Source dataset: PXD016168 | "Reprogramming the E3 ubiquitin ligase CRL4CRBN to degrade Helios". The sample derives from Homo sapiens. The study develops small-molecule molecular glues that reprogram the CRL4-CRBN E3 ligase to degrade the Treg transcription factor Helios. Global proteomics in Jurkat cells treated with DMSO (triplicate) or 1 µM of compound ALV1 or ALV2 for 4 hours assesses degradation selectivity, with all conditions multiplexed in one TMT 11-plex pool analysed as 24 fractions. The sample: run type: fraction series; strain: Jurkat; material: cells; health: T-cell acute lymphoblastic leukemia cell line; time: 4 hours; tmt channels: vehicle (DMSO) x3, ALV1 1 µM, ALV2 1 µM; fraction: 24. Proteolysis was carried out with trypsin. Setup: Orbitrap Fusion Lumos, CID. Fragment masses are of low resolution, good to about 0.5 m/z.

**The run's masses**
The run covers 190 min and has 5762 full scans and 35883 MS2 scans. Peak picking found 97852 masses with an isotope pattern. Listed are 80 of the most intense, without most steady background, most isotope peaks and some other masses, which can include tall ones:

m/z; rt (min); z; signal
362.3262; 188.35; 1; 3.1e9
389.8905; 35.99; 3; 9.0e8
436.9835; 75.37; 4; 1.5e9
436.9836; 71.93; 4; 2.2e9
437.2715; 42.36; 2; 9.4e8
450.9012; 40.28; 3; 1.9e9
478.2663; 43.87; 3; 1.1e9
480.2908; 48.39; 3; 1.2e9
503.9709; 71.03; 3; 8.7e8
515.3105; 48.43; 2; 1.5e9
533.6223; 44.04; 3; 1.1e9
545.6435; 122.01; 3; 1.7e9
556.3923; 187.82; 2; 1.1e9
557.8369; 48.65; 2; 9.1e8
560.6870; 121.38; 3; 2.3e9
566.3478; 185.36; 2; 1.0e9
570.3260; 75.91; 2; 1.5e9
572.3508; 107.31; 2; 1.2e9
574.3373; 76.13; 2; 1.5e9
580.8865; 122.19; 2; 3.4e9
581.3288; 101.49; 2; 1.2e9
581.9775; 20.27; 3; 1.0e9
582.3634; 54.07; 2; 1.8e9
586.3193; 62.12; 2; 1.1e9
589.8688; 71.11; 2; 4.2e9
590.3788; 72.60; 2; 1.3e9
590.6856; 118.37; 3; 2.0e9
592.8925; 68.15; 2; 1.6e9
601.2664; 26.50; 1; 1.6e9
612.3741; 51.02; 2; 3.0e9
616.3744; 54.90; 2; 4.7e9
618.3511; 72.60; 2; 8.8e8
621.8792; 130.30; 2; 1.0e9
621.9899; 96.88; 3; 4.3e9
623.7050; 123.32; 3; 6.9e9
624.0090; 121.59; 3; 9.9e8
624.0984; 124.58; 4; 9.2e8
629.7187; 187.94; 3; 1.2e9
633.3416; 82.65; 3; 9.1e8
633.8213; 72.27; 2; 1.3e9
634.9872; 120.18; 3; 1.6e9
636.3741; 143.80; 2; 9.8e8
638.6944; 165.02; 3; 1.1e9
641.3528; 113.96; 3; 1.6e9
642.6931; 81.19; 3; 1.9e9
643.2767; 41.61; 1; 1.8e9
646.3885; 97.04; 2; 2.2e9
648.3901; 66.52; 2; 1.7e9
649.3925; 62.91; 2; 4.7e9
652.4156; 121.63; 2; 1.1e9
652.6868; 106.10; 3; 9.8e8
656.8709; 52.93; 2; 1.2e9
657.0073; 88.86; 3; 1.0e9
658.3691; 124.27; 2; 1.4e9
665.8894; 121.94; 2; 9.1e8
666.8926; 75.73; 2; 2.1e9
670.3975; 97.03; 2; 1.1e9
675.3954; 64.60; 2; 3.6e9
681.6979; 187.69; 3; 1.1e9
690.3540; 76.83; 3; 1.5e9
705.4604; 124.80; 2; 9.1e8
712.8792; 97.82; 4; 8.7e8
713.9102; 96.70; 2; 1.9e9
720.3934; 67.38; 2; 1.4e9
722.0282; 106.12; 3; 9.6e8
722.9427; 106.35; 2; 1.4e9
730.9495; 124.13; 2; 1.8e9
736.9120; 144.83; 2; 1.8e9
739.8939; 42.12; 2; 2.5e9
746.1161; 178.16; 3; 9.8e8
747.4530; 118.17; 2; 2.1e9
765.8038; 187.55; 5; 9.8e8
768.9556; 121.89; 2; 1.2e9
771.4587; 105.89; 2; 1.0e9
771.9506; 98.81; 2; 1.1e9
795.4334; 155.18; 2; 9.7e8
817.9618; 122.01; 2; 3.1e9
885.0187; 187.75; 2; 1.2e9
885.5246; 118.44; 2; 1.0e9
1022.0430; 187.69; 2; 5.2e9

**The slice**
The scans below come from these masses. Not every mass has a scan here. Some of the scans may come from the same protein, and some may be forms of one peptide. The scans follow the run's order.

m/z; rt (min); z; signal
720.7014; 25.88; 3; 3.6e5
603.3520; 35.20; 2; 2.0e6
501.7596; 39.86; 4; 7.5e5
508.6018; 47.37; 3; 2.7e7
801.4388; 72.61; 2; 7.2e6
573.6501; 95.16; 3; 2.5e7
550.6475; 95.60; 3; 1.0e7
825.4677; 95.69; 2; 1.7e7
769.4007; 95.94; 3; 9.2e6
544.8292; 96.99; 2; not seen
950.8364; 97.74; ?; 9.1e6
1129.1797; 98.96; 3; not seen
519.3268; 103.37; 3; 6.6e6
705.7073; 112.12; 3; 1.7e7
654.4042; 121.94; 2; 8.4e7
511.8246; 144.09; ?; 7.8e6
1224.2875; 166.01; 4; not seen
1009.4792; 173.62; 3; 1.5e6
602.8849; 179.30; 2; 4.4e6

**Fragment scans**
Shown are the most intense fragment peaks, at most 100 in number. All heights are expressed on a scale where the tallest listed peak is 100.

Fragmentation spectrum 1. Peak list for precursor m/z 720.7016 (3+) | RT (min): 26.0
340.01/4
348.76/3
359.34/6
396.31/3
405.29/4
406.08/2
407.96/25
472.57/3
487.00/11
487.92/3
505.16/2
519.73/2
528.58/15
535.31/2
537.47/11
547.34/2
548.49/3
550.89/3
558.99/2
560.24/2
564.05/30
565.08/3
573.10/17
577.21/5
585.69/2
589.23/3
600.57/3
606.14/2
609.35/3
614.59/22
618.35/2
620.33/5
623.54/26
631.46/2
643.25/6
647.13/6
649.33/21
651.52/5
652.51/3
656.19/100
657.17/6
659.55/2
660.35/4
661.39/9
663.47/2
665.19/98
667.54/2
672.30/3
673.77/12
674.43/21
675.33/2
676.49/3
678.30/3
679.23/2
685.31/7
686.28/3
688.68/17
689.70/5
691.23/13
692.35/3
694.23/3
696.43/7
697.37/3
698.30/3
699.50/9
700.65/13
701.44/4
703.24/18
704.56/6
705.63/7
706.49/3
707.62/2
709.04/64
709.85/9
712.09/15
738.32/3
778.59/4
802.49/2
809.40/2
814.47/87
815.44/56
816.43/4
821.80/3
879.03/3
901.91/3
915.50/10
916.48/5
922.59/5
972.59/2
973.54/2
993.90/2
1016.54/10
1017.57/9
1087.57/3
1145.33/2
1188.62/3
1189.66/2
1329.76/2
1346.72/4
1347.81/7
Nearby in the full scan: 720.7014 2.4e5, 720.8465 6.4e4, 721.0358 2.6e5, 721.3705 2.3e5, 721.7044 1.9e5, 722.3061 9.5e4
Candidate sequences:
1. [TMT6plex]-NQHSLYTATTPPSSSPSR: 99%
Protein: TGF-beta-activated kinase 1 and MAP3K7-binding protein 3 (TAB3, Q8N5C8)
Peak labels:
| m/z | ion |
|---|---|
| 665.19 | b10-H2O++ |
| 814.47 | y8 |
| 815.44 | y8 iso1 |
| 564.05 | y16+++ or b8-H2O++ |
| 623.54 | b9++ |
| 407.96 | y8++ |
| 614.59 | b9-H2O++ |
| 573.10 | b8++ |
| 673.77 | b10++ |
| 537.47 | b7++ |
| 487.00 | b6++ |
| 915.50 | y9 |
| 1016.54 | y10 |
| 699.50 | y7-H2O |
| 696.43 | b4 |
| 916.48 | y9 iso1 |
| 620.33 | y6 |
| 1346.72 | b10 |
| 1188.62 | y12 |
| 1087.57 | y11 |
| 609.35 | b3 |
| 676.49 | y13++ |
| 697.37 | b4 iso1 |
| 972.59 | b6 |
| 1189.66 | y12 iso1 |
| 809.40 | b5 |

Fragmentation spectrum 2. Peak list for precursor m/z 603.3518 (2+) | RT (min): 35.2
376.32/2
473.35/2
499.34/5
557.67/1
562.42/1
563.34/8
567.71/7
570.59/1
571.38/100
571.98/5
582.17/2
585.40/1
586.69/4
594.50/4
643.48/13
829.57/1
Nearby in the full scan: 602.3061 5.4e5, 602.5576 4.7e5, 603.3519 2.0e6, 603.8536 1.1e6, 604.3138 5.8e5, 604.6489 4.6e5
Candidate sequences:
1. [TMT6plex]-M[Oxidation]ADGPLK[TMT6plex]: 90%
Protein: Leucine zipper protein 1 (LUZP1, Q86V48)
Peak labels:
| m/z | ion |
|---|---|
| 643.48 | y4 |
| 563.34 | b3 |
| 594.50 | precursor-H2O++ |
| 376.32 | y1 |

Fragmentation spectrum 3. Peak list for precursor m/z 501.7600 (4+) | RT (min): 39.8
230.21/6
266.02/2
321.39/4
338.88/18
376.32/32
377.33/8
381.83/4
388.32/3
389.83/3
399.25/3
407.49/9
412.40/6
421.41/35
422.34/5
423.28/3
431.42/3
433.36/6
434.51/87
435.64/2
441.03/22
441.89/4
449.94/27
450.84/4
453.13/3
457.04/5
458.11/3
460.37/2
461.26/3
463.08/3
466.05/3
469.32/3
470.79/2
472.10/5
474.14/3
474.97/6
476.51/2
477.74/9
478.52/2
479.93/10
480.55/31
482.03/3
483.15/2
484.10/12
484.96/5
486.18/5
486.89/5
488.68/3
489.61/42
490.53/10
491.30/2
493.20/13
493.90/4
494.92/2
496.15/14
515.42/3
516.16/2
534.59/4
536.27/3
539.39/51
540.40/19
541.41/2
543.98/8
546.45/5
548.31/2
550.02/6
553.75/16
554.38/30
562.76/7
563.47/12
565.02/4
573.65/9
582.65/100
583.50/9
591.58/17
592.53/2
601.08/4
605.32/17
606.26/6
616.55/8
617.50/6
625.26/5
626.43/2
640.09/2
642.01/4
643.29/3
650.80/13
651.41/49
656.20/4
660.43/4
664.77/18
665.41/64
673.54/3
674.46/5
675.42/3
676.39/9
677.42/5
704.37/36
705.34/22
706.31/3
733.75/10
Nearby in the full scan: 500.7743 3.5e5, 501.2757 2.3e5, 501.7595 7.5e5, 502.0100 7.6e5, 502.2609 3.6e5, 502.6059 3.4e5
Candidate sequences:
1. [TMT6plex]-C[Carbamidomethyl]ASGVHGPEGFHYK[TMT6plex]: 99%
Protein: Interferon-induced, double-stranded RNA-activated protein kinase (EIF2AK2, P19525)
Peak labels:
| m/z | ion |
|---|---|
| 582.65 | y8++ |
| 434.51 | y9+++ |
| 539.39 | y2 |
| 489.61 | b12+++ or b8-H2O++ |
| 704.37 | b5 |
| 421.41 | b6++ |
| 376.32 | y1 |
| 449.94 | b7++ |
| 441.03 | y5++ or b7-H2O++ |
| 540.40 | y2 iso1 |
| 664.77 | b11++ |
| 338.88 | y3++ |
| 605.32 | b4 |
| 591.58 | b10++ |
| 553.75 | y7++ or b9-H2O++ |
| 650.80 | y9++ |
| 733.75 | b12++ |
| 676.39 | y3 |
| 377.33 | y1 iso1 |
| 606.26 | b4 iso1 |
| 677.42 | y3 iso1 |
| 461.26 | b2 |
| 548.31 | b3 |

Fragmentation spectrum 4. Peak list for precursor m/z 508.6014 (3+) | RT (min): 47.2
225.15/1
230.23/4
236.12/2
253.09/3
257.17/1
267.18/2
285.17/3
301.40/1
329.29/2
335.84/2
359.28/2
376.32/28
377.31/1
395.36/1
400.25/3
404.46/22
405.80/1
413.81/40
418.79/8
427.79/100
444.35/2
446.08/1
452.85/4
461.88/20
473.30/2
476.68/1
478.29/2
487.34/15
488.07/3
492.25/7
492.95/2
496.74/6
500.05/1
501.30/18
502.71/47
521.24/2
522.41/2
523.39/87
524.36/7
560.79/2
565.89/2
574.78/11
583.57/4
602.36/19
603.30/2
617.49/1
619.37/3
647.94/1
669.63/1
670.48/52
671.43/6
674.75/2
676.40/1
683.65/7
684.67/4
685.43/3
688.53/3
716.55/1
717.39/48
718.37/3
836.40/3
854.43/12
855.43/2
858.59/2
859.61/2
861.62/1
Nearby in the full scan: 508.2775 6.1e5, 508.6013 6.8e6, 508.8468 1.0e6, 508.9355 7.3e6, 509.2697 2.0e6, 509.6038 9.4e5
Candidate sequences:
1. [TMT6plex]-ENEDHFFK[TMT6plex]: 99%
Protein: Protein FAM118A (FAM118A, Q9NWS6)
Peak labels:
| m/z | ion |
|---|---|
| 427.79 | b5++ |
| 523.39 | y2 |
| 670.48 | y3 |
| 717.39 | b4 |
| 502.71 | precursor-H2O+++ |
| 376.32 | y1 |
| 404.46 | y4++ |
| 461.88 | y5++ |
| 602.36 | b3 |
| 501.30 | b6++ |
| 854.43 | b5 |
| 574.78 | b7++ |
| 418.79 | b5-H2O++ |
| 492.25 | b6-H2O++ |
| 524.36 | y2 iso1 |
| 671.43 | y3 iso1 |
| 583.57 | y7++ |
| 836.40 | b5-H2O |
| 718.37 | b4 iso1 |
| 565.89 | b7-H2O++ |
| 473.30 | b2 |
| 603.30 | b3 iso1 |
| 855.43 | b5 iso1 |
| 377.31 | y1 iso1 |

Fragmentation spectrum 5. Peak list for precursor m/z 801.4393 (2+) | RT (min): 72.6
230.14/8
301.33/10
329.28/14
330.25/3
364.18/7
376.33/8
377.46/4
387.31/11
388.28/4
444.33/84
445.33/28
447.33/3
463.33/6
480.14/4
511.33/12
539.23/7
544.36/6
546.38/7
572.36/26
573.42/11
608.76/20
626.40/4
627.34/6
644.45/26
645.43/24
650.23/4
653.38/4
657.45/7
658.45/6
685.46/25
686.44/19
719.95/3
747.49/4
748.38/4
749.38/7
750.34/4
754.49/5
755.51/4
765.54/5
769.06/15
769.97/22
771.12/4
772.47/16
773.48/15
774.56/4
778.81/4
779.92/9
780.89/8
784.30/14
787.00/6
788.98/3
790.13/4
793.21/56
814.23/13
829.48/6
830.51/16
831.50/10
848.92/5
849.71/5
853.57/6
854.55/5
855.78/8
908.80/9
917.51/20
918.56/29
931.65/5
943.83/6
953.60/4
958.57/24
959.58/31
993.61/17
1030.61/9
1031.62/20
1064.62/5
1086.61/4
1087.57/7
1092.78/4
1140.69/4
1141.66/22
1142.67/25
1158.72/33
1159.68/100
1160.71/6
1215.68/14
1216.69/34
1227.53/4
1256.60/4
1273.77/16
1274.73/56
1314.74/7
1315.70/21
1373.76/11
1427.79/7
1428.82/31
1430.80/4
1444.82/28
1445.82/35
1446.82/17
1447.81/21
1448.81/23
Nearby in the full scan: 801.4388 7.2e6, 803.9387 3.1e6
Candidate sequences:
1. [TMT6plex]-VDQLSGEQEVLR: 99%
Protein: C-Jun-amino-terminal kinase-interacting protein 3 (MAPK8IP3, Q9UPT6)
Peak labels:
| m/z | ion |
|---|---|
| 444.33 | b2 |
| 1158.72 | y10 |
| 445.33 | b2 iso1 |
| 644.45 | y5 |
| 572.36 | b3 |
| 685.46 | b4 |
| 958.57 | b7 |
| 1141.66 | y10-NH3 |
| 917.51 | y8 |
| 772.47 | b5 |
| 830.51 | y7 |
| 1273.77 | y11 |
| 773.48 | y6 |
| 329.28 | b1 |
| 1215.68 | b9 |
| 573.42 | b3 iso1 |
| 387.31 | y3 |
| 831.50 | y7 iso1 |
| 301.33 | a1 |
| 1030.61 | y9 |
| 1314.74 | b10 |
| 1427.79 | b11 |
| 657.45 | a4 |
| 627.34 | y5-NH3 |
| 829.48 | b6 |
| 544.36 | a3 |
| 754.49 | b5-H2O |
| 1086.61 | b8 |
| 774.56 | y6 iso1 |
| 1140.69 | y10-H2O |
| 1256.60 | y11-NH3 |
| 626.40 | y5-H2O |

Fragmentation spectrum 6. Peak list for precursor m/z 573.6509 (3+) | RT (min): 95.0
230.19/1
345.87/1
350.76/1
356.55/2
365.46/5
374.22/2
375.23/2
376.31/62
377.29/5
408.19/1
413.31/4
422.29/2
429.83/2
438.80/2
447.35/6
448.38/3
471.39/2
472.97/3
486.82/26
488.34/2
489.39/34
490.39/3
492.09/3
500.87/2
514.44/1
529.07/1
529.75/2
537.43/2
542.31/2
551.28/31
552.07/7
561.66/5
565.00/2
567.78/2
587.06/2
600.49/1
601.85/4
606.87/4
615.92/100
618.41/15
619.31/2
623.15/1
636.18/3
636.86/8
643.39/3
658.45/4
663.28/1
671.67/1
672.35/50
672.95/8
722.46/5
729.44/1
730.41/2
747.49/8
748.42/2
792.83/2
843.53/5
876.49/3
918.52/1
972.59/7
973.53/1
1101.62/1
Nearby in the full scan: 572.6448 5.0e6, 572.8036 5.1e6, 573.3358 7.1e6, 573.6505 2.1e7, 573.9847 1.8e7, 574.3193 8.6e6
Candidate sequences:
1. [TMT6plex]-HFESLEEELK[TMT6plex]: 99%
Protein: Leucine zipper protein 1 (LUZP1, Q86V48)
Peak labels:
| m/z | ion |
|---|---|
| 615.92 | b8++ |
| 376.31 | y1 |
| 672.35 | b9++ |
| 489.39 | y2 |
| 551.28 | b7++ |
| 618.41 | y3 |
| 747.49 | y4 |
| 843.53 | b5 |
| 377.29 | y1 iso1 |
| 413.31 | b5-H2O++ |
| 606.87 | b8-H2O++ |
| 876.49 | y5 |
| 490.39 | y2 iso1 |
| 643.39 | b3 |
| 422.29 | b5++ |
| 748.42 | y4 iso1 |
| 619.31 | y3 iso1 |
| 1101.62 | b7 |

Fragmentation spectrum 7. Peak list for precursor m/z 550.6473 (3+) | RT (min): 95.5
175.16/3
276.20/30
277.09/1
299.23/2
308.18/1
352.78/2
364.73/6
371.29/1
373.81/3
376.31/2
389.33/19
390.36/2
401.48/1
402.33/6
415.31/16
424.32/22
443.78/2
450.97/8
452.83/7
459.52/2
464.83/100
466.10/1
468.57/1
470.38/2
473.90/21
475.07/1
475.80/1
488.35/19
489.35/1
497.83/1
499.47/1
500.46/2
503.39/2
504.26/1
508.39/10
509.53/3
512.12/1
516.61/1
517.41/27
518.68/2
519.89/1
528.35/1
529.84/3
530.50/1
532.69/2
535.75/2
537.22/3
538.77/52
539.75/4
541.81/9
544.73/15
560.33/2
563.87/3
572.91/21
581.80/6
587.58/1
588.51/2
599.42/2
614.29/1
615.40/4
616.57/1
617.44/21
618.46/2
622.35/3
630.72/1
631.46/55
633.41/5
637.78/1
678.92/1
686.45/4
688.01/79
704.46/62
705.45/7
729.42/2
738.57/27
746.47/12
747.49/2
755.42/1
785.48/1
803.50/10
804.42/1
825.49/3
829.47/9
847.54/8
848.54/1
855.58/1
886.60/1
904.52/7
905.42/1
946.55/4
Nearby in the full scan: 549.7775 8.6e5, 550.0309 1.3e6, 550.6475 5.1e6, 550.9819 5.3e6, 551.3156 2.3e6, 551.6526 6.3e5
Candidate sequences:
1. [TMT6plex]-TQSSLTVSEVLTR: 99%
Protein: Leucine zipper protein 1 (LUZP1, Q86V48)
Peak labels:
| m/z | ion |
|---|---|
| 464.83 | b7-H2O++ |
| 688.01 | b11++ |
| 704.46 | y6 |
| 631.46 | b10++ |
| 276.20 | y2 |
| 738.57 | b12++ |
| 517.41 | b8++ |
| 424.32 | b6++ |
| 473.90 | b7++ |
| 617.44 | y5 |
| 572.91 | b9-H2O++ |
| 389.33 | y3 |
| 488.35 | y4 |
| 415.31 | b6-H2O++ |
| 544.73 | precursor-H2O+++ |
| 746.47 | b5 |
| 803.50 | y7 |
| 508.39 | b8-H2O++ |
| 829.47 | b6-H2O |
| 847.54 | b6 |
| 904.52 | y8 |
| 705.45 | y6 iso1 |
| 452.83 | y8++ |
| 581.80 | b9++ |
| 402.33 | y7++ |
| 633.41 | b4 |
| 946.55 | b7 |
| 615.40 | b4-H2O |
| 686.45 | y6-H2O |
| 175.16 | y1 |
| 622.35 | b10-H2O++ |
| 352.78 | y6++ |
| 470.38 | y4-H2O |
| 747.49 | b5 iso1 |
| 390.36 | y3 iso1 |
| 618.46 | y5 iso1 |
| 804.42 | y7 iso1 |
| 616.57 | b4-H2O iso1 |
| 489.35 | y4 iso1 |
| 848.54 | b6 iso1 |
| 905.42 | y8 iso1 |

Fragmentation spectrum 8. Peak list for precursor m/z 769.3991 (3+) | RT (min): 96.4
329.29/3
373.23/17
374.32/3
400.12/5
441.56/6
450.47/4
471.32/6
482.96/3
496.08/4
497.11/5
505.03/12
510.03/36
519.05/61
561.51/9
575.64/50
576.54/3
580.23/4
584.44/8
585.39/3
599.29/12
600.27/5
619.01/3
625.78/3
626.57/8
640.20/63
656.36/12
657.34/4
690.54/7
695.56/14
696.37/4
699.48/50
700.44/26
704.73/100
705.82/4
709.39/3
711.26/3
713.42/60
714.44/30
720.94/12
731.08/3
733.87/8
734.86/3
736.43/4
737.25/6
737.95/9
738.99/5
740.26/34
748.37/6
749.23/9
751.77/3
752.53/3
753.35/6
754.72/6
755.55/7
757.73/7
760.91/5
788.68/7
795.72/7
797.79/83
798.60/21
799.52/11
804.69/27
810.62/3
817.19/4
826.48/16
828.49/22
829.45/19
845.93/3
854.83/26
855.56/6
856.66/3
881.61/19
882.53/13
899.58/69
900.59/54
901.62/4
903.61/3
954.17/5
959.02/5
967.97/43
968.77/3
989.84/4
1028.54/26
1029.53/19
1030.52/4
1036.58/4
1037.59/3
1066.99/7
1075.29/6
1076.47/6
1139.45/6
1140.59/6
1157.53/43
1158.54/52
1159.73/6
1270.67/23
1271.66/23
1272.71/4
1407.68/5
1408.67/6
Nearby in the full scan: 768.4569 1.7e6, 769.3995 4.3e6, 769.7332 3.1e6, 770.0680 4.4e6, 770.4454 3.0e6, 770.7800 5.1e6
Candidate sequences:
1. [TMT6plex]-VAAIDVTHLEEADGGPEPTR: 99%
Protein: Calcium/calmodulin-dependent protein kinase kinase 1 (CAMKK1, Q8N5S9)
Peak labels:
| m/z | ion |
|---|---|
| 704.73 | b11++ or y13++ |
| 797.79 | b13++ |
| 899.58 | b7 or y9 |
| 640.20 | b10++ |
| 519.05 | b8++ |
| 713.42 | y7 |
| 699.48 | b5 |
| 575.64 | b9++ |
| 967.97 | b17++ |
| 1157.53 | y11 |
| 740.26 | b12++ |
| 714.44 | y7 iso1 |
| 804.69 | y15++ |
| 1028.54 | y10 |
| 700.44 | b5 iso1 |
| 854.83 | b15++ |
| 1270.67 | y12 |
| 1271.66 | y12 iso1 |
| 828.49 | y8 |
| 881.61 | b7-H2O |
| 1029.53 | y10 iso1 |
| 373.23 | y3 |
| 695.56 | b11-H2O++ or y13-H2O++ |
| 882.53 | b7-H2O iso1 |
| 656.36 | y6 |
| 599.29 | y5 |
| 584.44 | b4 |
| 1140.59 | y11-NH3 |
| 471.32 | b3 |
| 954.17 | y18++ |
| 1407.68 | y13 |
| 600.27 | y5 iso1 |
| 657.34 | y6 iso1 |
| 1036.58 | b8 |
| 374.32 | y3 iso1 |
| 1037.59 | b8 iso1 |
| 329.29 | b1 |
| 585.39 | b4 iso1 |

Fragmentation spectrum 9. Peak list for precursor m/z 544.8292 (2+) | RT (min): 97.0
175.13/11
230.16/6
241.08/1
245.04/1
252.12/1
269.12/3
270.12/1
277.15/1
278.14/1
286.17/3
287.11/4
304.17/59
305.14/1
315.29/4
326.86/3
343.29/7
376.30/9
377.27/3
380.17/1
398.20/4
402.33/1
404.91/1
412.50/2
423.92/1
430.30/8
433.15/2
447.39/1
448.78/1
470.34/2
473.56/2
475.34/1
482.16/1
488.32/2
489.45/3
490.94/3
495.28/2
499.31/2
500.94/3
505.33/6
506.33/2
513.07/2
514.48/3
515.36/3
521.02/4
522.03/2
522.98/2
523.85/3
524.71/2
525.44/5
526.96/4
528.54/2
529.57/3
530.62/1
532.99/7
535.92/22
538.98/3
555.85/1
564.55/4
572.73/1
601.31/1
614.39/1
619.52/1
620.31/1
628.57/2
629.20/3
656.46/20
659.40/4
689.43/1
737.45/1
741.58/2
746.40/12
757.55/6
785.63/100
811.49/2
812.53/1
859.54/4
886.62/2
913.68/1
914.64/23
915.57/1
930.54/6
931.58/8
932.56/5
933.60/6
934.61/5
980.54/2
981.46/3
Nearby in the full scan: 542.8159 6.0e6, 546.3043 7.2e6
Candidate sequences:
1. [TMT6plex]-LSLLEER: 85%
2. anything else: 15%
Protein: DNA-directed RNA polymerase II subunit RPB11-b2 (POLR2J3, Q9H1A7) (or a close relative)
Peak labels:
| m/z | ion |
|---|---|
| 785.63 | b5 |
| 304.17 | y2 |
| 914.64 | b6 |
| 535.92 | precursor-H2O++ |
| 656.46 | b4 |
| 746.40 | y6 |
| 175.13 | y1 |
| 430.30 | b2 |
| 343.29 | b1 |
| 757.55 | a5 |
| 525.44 | b3-H2O |
| 287.11 | y2-NH3 |
| 659.40 | y5 |
| 315.29 | a1 |
| 286.17 | y2-H2O |
| 915.57 | b6 iso1 |

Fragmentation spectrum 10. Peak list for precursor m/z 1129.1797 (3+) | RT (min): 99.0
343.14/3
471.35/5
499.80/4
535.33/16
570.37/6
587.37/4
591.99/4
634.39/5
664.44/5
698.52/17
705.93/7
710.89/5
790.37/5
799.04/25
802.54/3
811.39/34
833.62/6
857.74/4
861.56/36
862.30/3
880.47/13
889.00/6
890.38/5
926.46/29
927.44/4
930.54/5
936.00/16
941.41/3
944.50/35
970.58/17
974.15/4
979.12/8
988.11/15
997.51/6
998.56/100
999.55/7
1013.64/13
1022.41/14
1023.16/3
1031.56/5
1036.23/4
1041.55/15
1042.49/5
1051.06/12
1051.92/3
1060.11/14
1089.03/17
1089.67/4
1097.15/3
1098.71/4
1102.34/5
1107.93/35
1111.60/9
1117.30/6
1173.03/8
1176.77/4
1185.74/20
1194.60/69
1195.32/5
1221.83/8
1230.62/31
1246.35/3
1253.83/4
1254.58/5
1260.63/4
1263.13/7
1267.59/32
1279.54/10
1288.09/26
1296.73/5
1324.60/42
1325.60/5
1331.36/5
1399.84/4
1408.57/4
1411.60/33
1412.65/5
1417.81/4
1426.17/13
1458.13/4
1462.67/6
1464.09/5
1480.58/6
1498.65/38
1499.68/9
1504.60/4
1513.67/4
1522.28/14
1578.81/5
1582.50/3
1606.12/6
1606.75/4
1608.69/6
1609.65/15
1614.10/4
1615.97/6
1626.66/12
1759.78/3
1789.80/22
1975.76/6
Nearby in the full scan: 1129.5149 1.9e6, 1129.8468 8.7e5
Candidate sequences:
1. [TMT6plex]-IVQQYHPSNNGEYQSSGPEDDFESC[Carbamidomethyl]LR: 99%
Protein: AP-1 complex-associated regulatory protein (AP1AR, Q63HQ0)
Peak labels:
| m/z | ion |
|---|---|
| 998.56 | b6 |
| 1194.60 | y21++ |
| 1324.60 | y11 |
| 1498.65 | y13 |
| 861.56 | b5 |
| 944.50 | b14++ |
| 811.39 | y6 |
| 1411.60 | y12 |
| 1267.59 | y10 |
| 1230.62 | b20++ |
| 926.46 | y7 |
| 1288.09 | b21++ |
| 799.04 | b12++ |
| 1789.80 | y15 |
| 1185.74 | y21-H2O++ |
| 970.58 | a6 |
| 698.52 | b4 |
| 535.33 | y4 |
| 1609.65 | y14-NH3 |
| 1041.55 | y8 |
| 988.11 | b15++ |
| 1060.11 | b17++ |
| 1522.28 | y26++ |
| 1022.41 | b16-H2O++ |
| 880.47 | b13++ |
| 1426.17 | b23++ |
| 1626.66 | y14 |
| 1051.06 | b17-H2O++ |
| 1499.68 | y13 iso1 |
| 979.12 | b15-H2O++ |
| 1173.03 | b19++ |
| 999.55 | b6 iso1 |
| 1263.13 | y22++ |
| 705.93 | b10++ |
| 570.37 | b3 |
| 1608.69 | y14-H2O |
| 1975.76 | y17 |
| 664.44 | y5 |
| 1296.73 | b9 |
| 1412.65 | y12 iso1 |
| 1325.60 | y11 iso1 |
| 1031.56 | b16++ |
| 634.39 | y10++ |
| 1578.81 | b12-H2O |
| 1042.49 | y8 iso1 |
| 499.80 | b6++ |
| 591.99 | b8++ |
| 1408.57 | y24++ |
| 927.44 | y7 iso1 |
| 1759.78 | b13 |

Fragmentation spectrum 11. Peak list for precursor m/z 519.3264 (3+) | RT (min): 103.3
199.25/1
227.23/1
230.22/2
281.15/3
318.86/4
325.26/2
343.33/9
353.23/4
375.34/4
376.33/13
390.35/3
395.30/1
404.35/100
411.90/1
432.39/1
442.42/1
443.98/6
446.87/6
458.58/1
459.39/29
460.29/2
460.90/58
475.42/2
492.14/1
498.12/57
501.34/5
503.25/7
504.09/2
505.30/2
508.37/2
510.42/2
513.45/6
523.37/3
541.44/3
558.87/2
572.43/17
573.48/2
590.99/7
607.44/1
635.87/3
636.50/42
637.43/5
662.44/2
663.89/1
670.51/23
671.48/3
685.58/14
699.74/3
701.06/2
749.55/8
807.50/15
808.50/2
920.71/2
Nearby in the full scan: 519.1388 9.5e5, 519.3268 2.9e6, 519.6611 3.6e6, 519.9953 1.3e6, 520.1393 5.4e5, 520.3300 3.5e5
Candidate sequences:
1. [TMT6plex]-IVVEHIIM[Oxidation]K[TMT6plex]: 99%
Protein: Transmembrane protein 33 (TMEM33, P57088)
Peak labels:
| m/z | ion |
|---|---|
| 404.35 | b5++ |
| 460.90 | b6++ |
| 636.50 | y3 |
| 670.51 | b4 |
| 807.50 | b5 |
| 376.33 | y1 |
| 343.33 | b1 |
| 749.55 | y4 |
| 590.99 | b8++ |
| 443.98 | y5++ |
| 637.43 | y3 iso1 |
| 375.34 | y4++ |
| 318.86 | y3++ |
| 523.37 | y2 |
| 541.44 | b3 |
| 671.48 | b4 iso1 |
| 808.50 | b5 iso1 |

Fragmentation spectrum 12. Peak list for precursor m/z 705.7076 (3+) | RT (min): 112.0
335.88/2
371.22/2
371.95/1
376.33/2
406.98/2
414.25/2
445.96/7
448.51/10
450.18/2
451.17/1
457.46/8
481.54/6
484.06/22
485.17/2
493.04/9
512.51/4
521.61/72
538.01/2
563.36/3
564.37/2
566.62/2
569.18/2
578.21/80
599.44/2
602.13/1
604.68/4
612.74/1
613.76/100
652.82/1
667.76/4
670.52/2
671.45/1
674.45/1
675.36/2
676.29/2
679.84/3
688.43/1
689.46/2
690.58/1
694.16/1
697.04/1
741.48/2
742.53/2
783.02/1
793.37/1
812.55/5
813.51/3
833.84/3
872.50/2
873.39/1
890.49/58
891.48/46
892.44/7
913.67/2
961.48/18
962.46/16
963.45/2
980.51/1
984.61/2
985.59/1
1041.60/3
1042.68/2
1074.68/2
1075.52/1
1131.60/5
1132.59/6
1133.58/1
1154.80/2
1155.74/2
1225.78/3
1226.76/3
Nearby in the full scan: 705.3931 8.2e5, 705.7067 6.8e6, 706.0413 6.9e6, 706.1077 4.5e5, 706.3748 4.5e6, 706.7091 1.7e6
Candidate sequences:
1. [TMT6plex]-IQQAAATAGLAPTELC[Carbamidomethyl]DR: 99%
Protein: Methionine--tRNA ligase, mitochondrial (MARS2, Q96GW9)
Peak labels:
| m/z | ion |
|---|---|
| 613.76 | b11++ |
| 578.21 | b10++ |
| 521.61 | b9++ |
| 890.49 | y7 |
| 484.06 | b8-H2O++ |
| 961.48 | y8 |
| 448.51 | b7-H2O++ |
| 493.04 | b8++ |
| 445.96 | y7++ |
| 812.55 | b6 |
| 1131.60 | y10 |
| 512.51 | b9-H2O++ |
| 563.36 | y4 |
| 1041.60 | b9 |
| 813.51 | b6 iso1 |
| 1225.78 | b11 |
| 872.50 | y7-H2O |
| 670.52 | b4 |
| 450.18 | y3 |
| 741.48 | b5 |
| 1042.68 | b9 iso1 |
| 984.61 | b8 |
| 566.62 | y10++ |
| 985.59 | b8 iso1 |
| 873.39 | y7-H2O iso1 |
| 671.45 | b4 iso1 |

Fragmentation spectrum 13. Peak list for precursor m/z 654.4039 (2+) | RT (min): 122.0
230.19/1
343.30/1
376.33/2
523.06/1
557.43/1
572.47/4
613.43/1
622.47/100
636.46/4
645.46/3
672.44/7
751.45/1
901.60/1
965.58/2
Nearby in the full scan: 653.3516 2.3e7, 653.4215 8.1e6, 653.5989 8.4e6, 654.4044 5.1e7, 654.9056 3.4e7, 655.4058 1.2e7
Candidate sequences:
1. [TMT6plex]-LTLDLM[Oxidation]K[TMT6plex]: 90%
Peak labels:
| m/z | ion |
|---|---|
| 672.44 | b4 |
| 636.46 | y3 |
| 645.46 | precursor-H2O++ |
| 965.58 | y6 |
| 376.33 | y1 |
| 343.30 | b1 |
| 557.43 | b3 |

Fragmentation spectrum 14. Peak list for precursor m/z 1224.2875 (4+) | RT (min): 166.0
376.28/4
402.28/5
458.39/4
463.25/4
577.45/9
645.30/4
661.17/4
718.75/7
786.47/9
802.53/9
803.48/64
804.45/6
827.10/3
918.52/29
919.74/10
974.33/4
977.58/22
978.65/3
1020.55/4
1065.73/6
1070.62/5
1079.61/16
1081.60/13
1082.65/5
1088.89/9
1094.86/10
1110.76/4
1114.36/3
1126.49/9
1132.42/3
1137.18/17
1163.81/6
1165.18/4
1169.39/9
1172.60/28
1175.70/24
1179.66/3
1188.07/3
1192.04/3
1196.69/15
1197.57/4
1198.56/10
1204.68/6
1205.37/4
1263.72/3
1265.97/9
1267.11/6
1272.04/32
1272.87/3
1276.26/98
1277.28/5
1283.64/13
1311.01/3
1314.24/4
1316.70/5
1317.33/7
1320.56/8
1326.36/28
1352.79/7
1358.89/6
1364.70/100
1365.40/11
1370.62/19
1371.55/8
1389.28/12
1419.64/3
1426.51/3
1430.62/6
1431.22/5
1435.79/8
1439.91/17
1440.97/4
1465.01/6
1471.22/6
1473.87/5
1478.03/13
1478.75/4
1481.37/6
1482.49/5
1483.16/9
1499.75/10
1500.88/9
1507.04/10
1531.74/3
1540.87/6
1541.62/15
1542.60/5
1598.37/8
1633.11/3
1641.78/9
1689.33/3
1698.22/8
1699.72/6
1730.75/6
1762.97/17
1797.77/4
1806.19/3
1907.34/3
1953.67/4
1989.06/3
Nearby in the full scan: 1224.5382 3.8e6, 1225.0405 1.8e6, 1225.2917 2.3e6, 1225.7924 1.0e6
Candidate sequences:
1. [TMT6plex]-LDHVNIVHYN[Deamidated]GC[Carbamidomethyl]WDGFDYDPETSDDSLESSDYDPENSK[TMT6plex]: 85%
2. anything else: 15%
Protein: Interferon-induced, double-stranded RNA-activated protein kinase (EIF2AK2, P19525)
Peak labels:
| m/z | ion |
|---|---|
| 1364.70 | b33+++ |
| 1276.26 | b19++ |
| 803.48 | y5 |
| 1272.04 | b31+++ |
| 918.52 | y6 |
| 1172.60 | y19++ |
| 1326.36 | b32+++ |
| 1175.70 | b28+++ |
| 977.58 | b14++ |
| 1370.62 | y10 |
| 1439.91 | b22++ |
| 1762.97 | b28++ |
| 1137.18 | b17++ |
| 1079.61 | b16++ |
| 1196.69 | y8 |
| 1478.03 | b36+++ |
| 1081.60 | y7 |
| 1283.64 | y9 |
| 1389.28 | b21++ |
| 1507.04 | b37+++ |
| 1094.86 | b26+++ |
| 1499.75 | y11 |
| 786.47 | y5-NH3 |
| 1641.78 | b26++ |
| 1483.16 | b23++ |
| 577.45 | y3 |
| 1500.88 | y11 iso1 |
| 1371.55 | y10 iso1 |
| 1598.37 | b25++ |
| 1435.79 | b10 |
| 1698.22 | b27++ |
| 804.45 | y5 iso1 |
| 1430.62 | b22-H2O++ |
| 1471.22 | y24++ |
| 1540.87 | b24++ |
| 1699.72 | y13 |
| 402.28 | y5++ |
| 1082.65 | y7 iso1 |
| 463.25 | y2 |
| 458.39 | b2 |
| 1197.57 | y8 iso1 |
| 376.28 | y1 |
| 1020.55 | b7 |
| 1179.66 | y8-NH3 |
| 1531.74 | b24-H2O++ |
| 1989.06 | b32++ |
| 1907.34 | b31++ |
| 827.10 | b12++ |

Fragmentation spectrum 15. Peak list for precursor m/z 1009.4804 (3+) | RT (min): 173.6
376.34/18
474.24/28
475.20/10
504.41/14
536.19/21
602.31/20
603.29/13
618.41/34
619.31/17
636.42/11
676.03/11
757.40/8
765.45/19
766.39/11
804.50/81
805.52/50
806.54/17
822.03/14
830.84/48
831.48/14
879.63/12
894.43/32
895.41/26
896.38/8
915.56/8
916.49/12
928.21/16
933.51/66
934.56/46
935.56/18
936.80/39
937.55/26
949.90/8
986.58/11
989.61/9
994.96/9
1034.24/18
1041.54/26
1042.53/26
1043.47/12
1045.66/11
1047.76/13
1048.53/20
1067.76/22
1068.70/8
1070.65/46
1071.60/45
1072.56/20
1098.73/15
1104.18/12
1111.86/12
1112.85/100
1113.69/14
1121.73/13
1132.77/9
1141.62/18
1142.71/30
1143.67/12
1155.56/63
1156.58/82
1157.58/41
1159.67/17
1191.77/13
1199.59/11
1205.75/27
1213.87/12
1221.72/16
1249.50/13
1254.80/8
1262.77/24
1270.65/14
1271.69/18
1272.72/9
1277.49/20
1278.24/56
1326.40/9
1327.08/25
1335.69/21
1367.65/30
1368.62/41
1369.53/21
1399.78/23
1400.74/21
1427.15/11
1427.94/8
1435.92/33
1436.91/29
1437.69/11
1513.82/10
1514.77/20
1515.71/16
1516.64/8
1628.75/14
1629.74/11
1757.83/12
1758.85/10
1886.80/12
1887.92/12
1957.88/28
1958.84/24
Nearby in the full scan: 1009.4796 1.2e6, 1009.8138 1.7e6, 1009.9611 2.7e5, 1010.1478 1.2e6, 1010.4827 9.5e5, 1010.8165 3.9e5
Candidate sequences:
1. [TMT6plex]-EDGAYEFNPDFLEEAHEWNQK[TMT6plex]: 99%
Protein: NEDD4-binding protein 2-like 1 (N4BP2L1, Q5TBK1)
Peak labels:
| m/z | ion |
|---|---|
| 804.50 | y4 |
| 933.51 | y5 |
| 1155.56 | b8 |
| 805.52 | y4 iso1 |
| 830.84 | y11++ |
| 934.56 | y5 iso1 |
| 1070.65 | y6 |
| 936.80 | y13++ |
| 618.41 | y3 |
| 894.43 | b6 |
| 1367.65 | b10 |
| 474.24 | b2 |
| 1041.54 | b7 |
| 1399.78 | y9 |
| 1400.74 | y9 iso1 |
| 602.31 | b4 |
| 1514.77 | b11 |
| 765.45 | b5 |
| 1141.62 | y7 |
| 376.34 | y1 |
| 619.31 | y3 iso1 |
| 1515.71 | b11 iso1 |
| 1270.65 | y8 |
| 504.41 | y2 |
| 1047.76 | b16++ |
| 1757.83 | y12-NH3 |
| 916.49 | y5-NH3 |
| 766.39 | b5 iso1 |
| 475.20 | b2 iso1 |
| 1758.85 | y12-NH3 iso1 |
| 915.56 | y5-H2O |

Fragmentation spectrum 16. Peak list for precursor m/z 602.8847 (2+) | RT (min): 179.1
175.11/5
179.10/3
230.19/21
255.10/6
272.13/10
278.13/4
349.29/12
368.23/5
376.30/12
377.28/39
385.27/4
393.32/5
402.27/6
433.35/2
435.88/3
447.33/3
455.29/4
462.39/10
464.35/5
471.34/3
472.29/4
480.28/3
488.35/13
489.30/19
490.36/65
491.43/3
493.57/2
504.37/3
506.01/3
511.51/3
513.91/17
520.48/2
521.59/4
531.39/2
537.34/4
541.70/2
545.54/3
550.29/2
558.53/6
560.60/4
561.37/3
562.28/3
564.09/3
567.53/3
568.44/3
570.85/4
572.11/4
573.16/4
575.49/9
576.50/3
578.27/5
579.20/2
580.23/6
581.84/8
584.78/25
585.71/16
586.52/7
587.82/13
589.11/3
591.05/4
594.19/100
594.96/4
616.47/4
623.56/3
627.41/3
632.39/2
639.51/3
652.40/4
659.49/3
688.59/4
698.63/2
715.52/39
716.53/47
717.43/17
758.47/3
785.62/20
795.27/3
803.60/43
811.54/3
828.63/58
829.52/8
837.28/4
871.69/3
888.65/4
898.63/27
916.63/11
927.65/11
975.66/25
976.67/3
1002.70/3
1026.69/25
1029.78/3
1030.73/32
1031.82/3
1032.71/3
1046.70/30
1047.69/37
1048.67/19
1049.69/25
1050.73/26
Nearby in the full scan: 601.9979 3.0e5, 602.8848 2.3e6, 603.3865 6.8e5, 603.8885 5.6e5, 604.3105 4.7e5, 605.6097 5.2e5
Candidate sequences:
1. [TMT6plex]-FLLLSINR: 98%
Protein: Alpha-1,3/1,6-mannosyltransferase ALG2 (ALG2, Q9H553)
Peak labels:
| m/z | ion |
|---|---|
| 594.19 | precursor-H2O++ |
| 490.36 | b2 |
| 828.63 | y7 |
| 716.53 | b4 |
| 803.60 | b5 |
| 377.28 | b1 |
| 715.52 | y6 |
| 1030.73 | b7 |
| 898.63 | b6-H2O |
| 785.62 | b5-H2O |
| 489.30 | y4 |
| 717.43 | b4 iso1 |
| 349.29 | a1 |
| 916.63 | b6 |
| 462.39 | a2 |
| 272.13 | y2-NH3 |
| 575.49 | a3 |
| 829.52 | y7 iso1 |
| 402.27 | y3 |
| 175.11 | y1 |
| 688.59 | a4 |
| 385.27 | y3-NH3 |
| 471.34 | y4-H2O |
| 811.54 | y7-NH3 |
| 491.43 | b2 iso1 |
| 1031.82 | b7 iso1 |

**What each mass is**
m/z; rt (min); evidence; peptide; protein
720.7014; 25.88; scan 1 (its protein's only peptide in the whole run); [TMT6plex]-NQHSLYTATTPPSSSPSR; TAB3 (rests on one peptide)
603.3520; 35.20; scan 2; [TMT6plex]-M[Oxidation]ADGPLK[TMT6plex]; LUZP1
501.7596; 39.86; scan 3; [TMT6plex]-C[Carbamidomethyl]ASGVHGPEGFHYK[TMT6plex]; EIF2AK2
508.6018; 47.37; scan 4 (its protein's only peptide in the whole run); [TMT6plex]-ENEDHFFK[TMT6plex]; FAM118A (rests on one peptide)
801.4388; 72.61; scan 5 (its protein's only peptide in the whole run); [TMT6plex]-VDQLSGEQEVLR; MAPK8IP3 (rests on one peptide)
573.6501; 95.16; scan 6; [TMT6plex]-HFESLEEELK[TMT6plex]; LUZP1
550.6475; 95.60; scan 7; [TMT6plex]-TQSSLTVSEVLTR; LUZP1
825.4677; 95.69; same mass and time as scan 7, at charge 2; [TMT6plex]-TQSSLTVSEVLTR; LUZP1
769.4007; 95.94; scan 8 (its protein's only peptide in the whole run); [TMT6plex]-VAAIDVTHLEEADGGPEPTR; CAMKK1 (rests on one peptide)
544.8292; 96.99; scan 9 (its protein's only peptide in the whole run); [TMT6plex]-LSLLEER; POLR2J3 (or a close relative) (rests on one peptide)
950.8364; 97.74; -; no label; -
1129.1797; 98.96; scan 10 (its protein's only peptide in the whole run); [TMT6plex]-IVQQYHPSNNGEYQSSGPEDDFESC[Carbamidomethyl]LR; AP1AR (rests on one peptide)
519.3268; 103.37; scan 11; [TMT6plex]-IVVEHIIM[Oxidation]K[TMT6plex]; TMEM33
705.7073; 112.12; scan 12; [TMT6plex]-IQQAAATAGLAPTELC[Carbamidomethyl]DR; MARS2
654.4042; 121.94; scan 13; [TMT6plex]-LTLDLM[Oxidation]K[TMT6plex]; -
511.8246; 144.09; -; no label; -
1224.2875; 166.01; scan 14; [TMT6plex]-LDHVNIVHYN[Deamidated]GC[Carbamidomethyl]WDGFDYDPETSDDSLESSDYDPENSK[TMT6plex]; EIF2AK2
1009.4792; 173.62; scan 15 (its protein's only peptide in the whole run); [TMT6plex]-EDGAYEFNPDFLEEAHEWNQK[TMT6plex]; N4BP2L1 (rests on one peptide)
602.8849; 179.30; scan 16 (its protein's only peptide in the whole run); [TMT6plex]-FLLLSINR; ALG2 (rests on one peptide)

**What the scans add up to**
- Scans 2, 6 and 7: 3 peptides of Leucine zipper protein 1 (LUZP1, Q86V48). These scans cover residues 304-313, 861-867 and 993-1005 of its 1076 residues.
- Scans 3 and 14: 2 peptides of Interferon-induced, double-stranded RNA-activated protein kinase (EIF2AK2, P19525). These scans cover residues 121-134 and 315-352 of its 551 residues.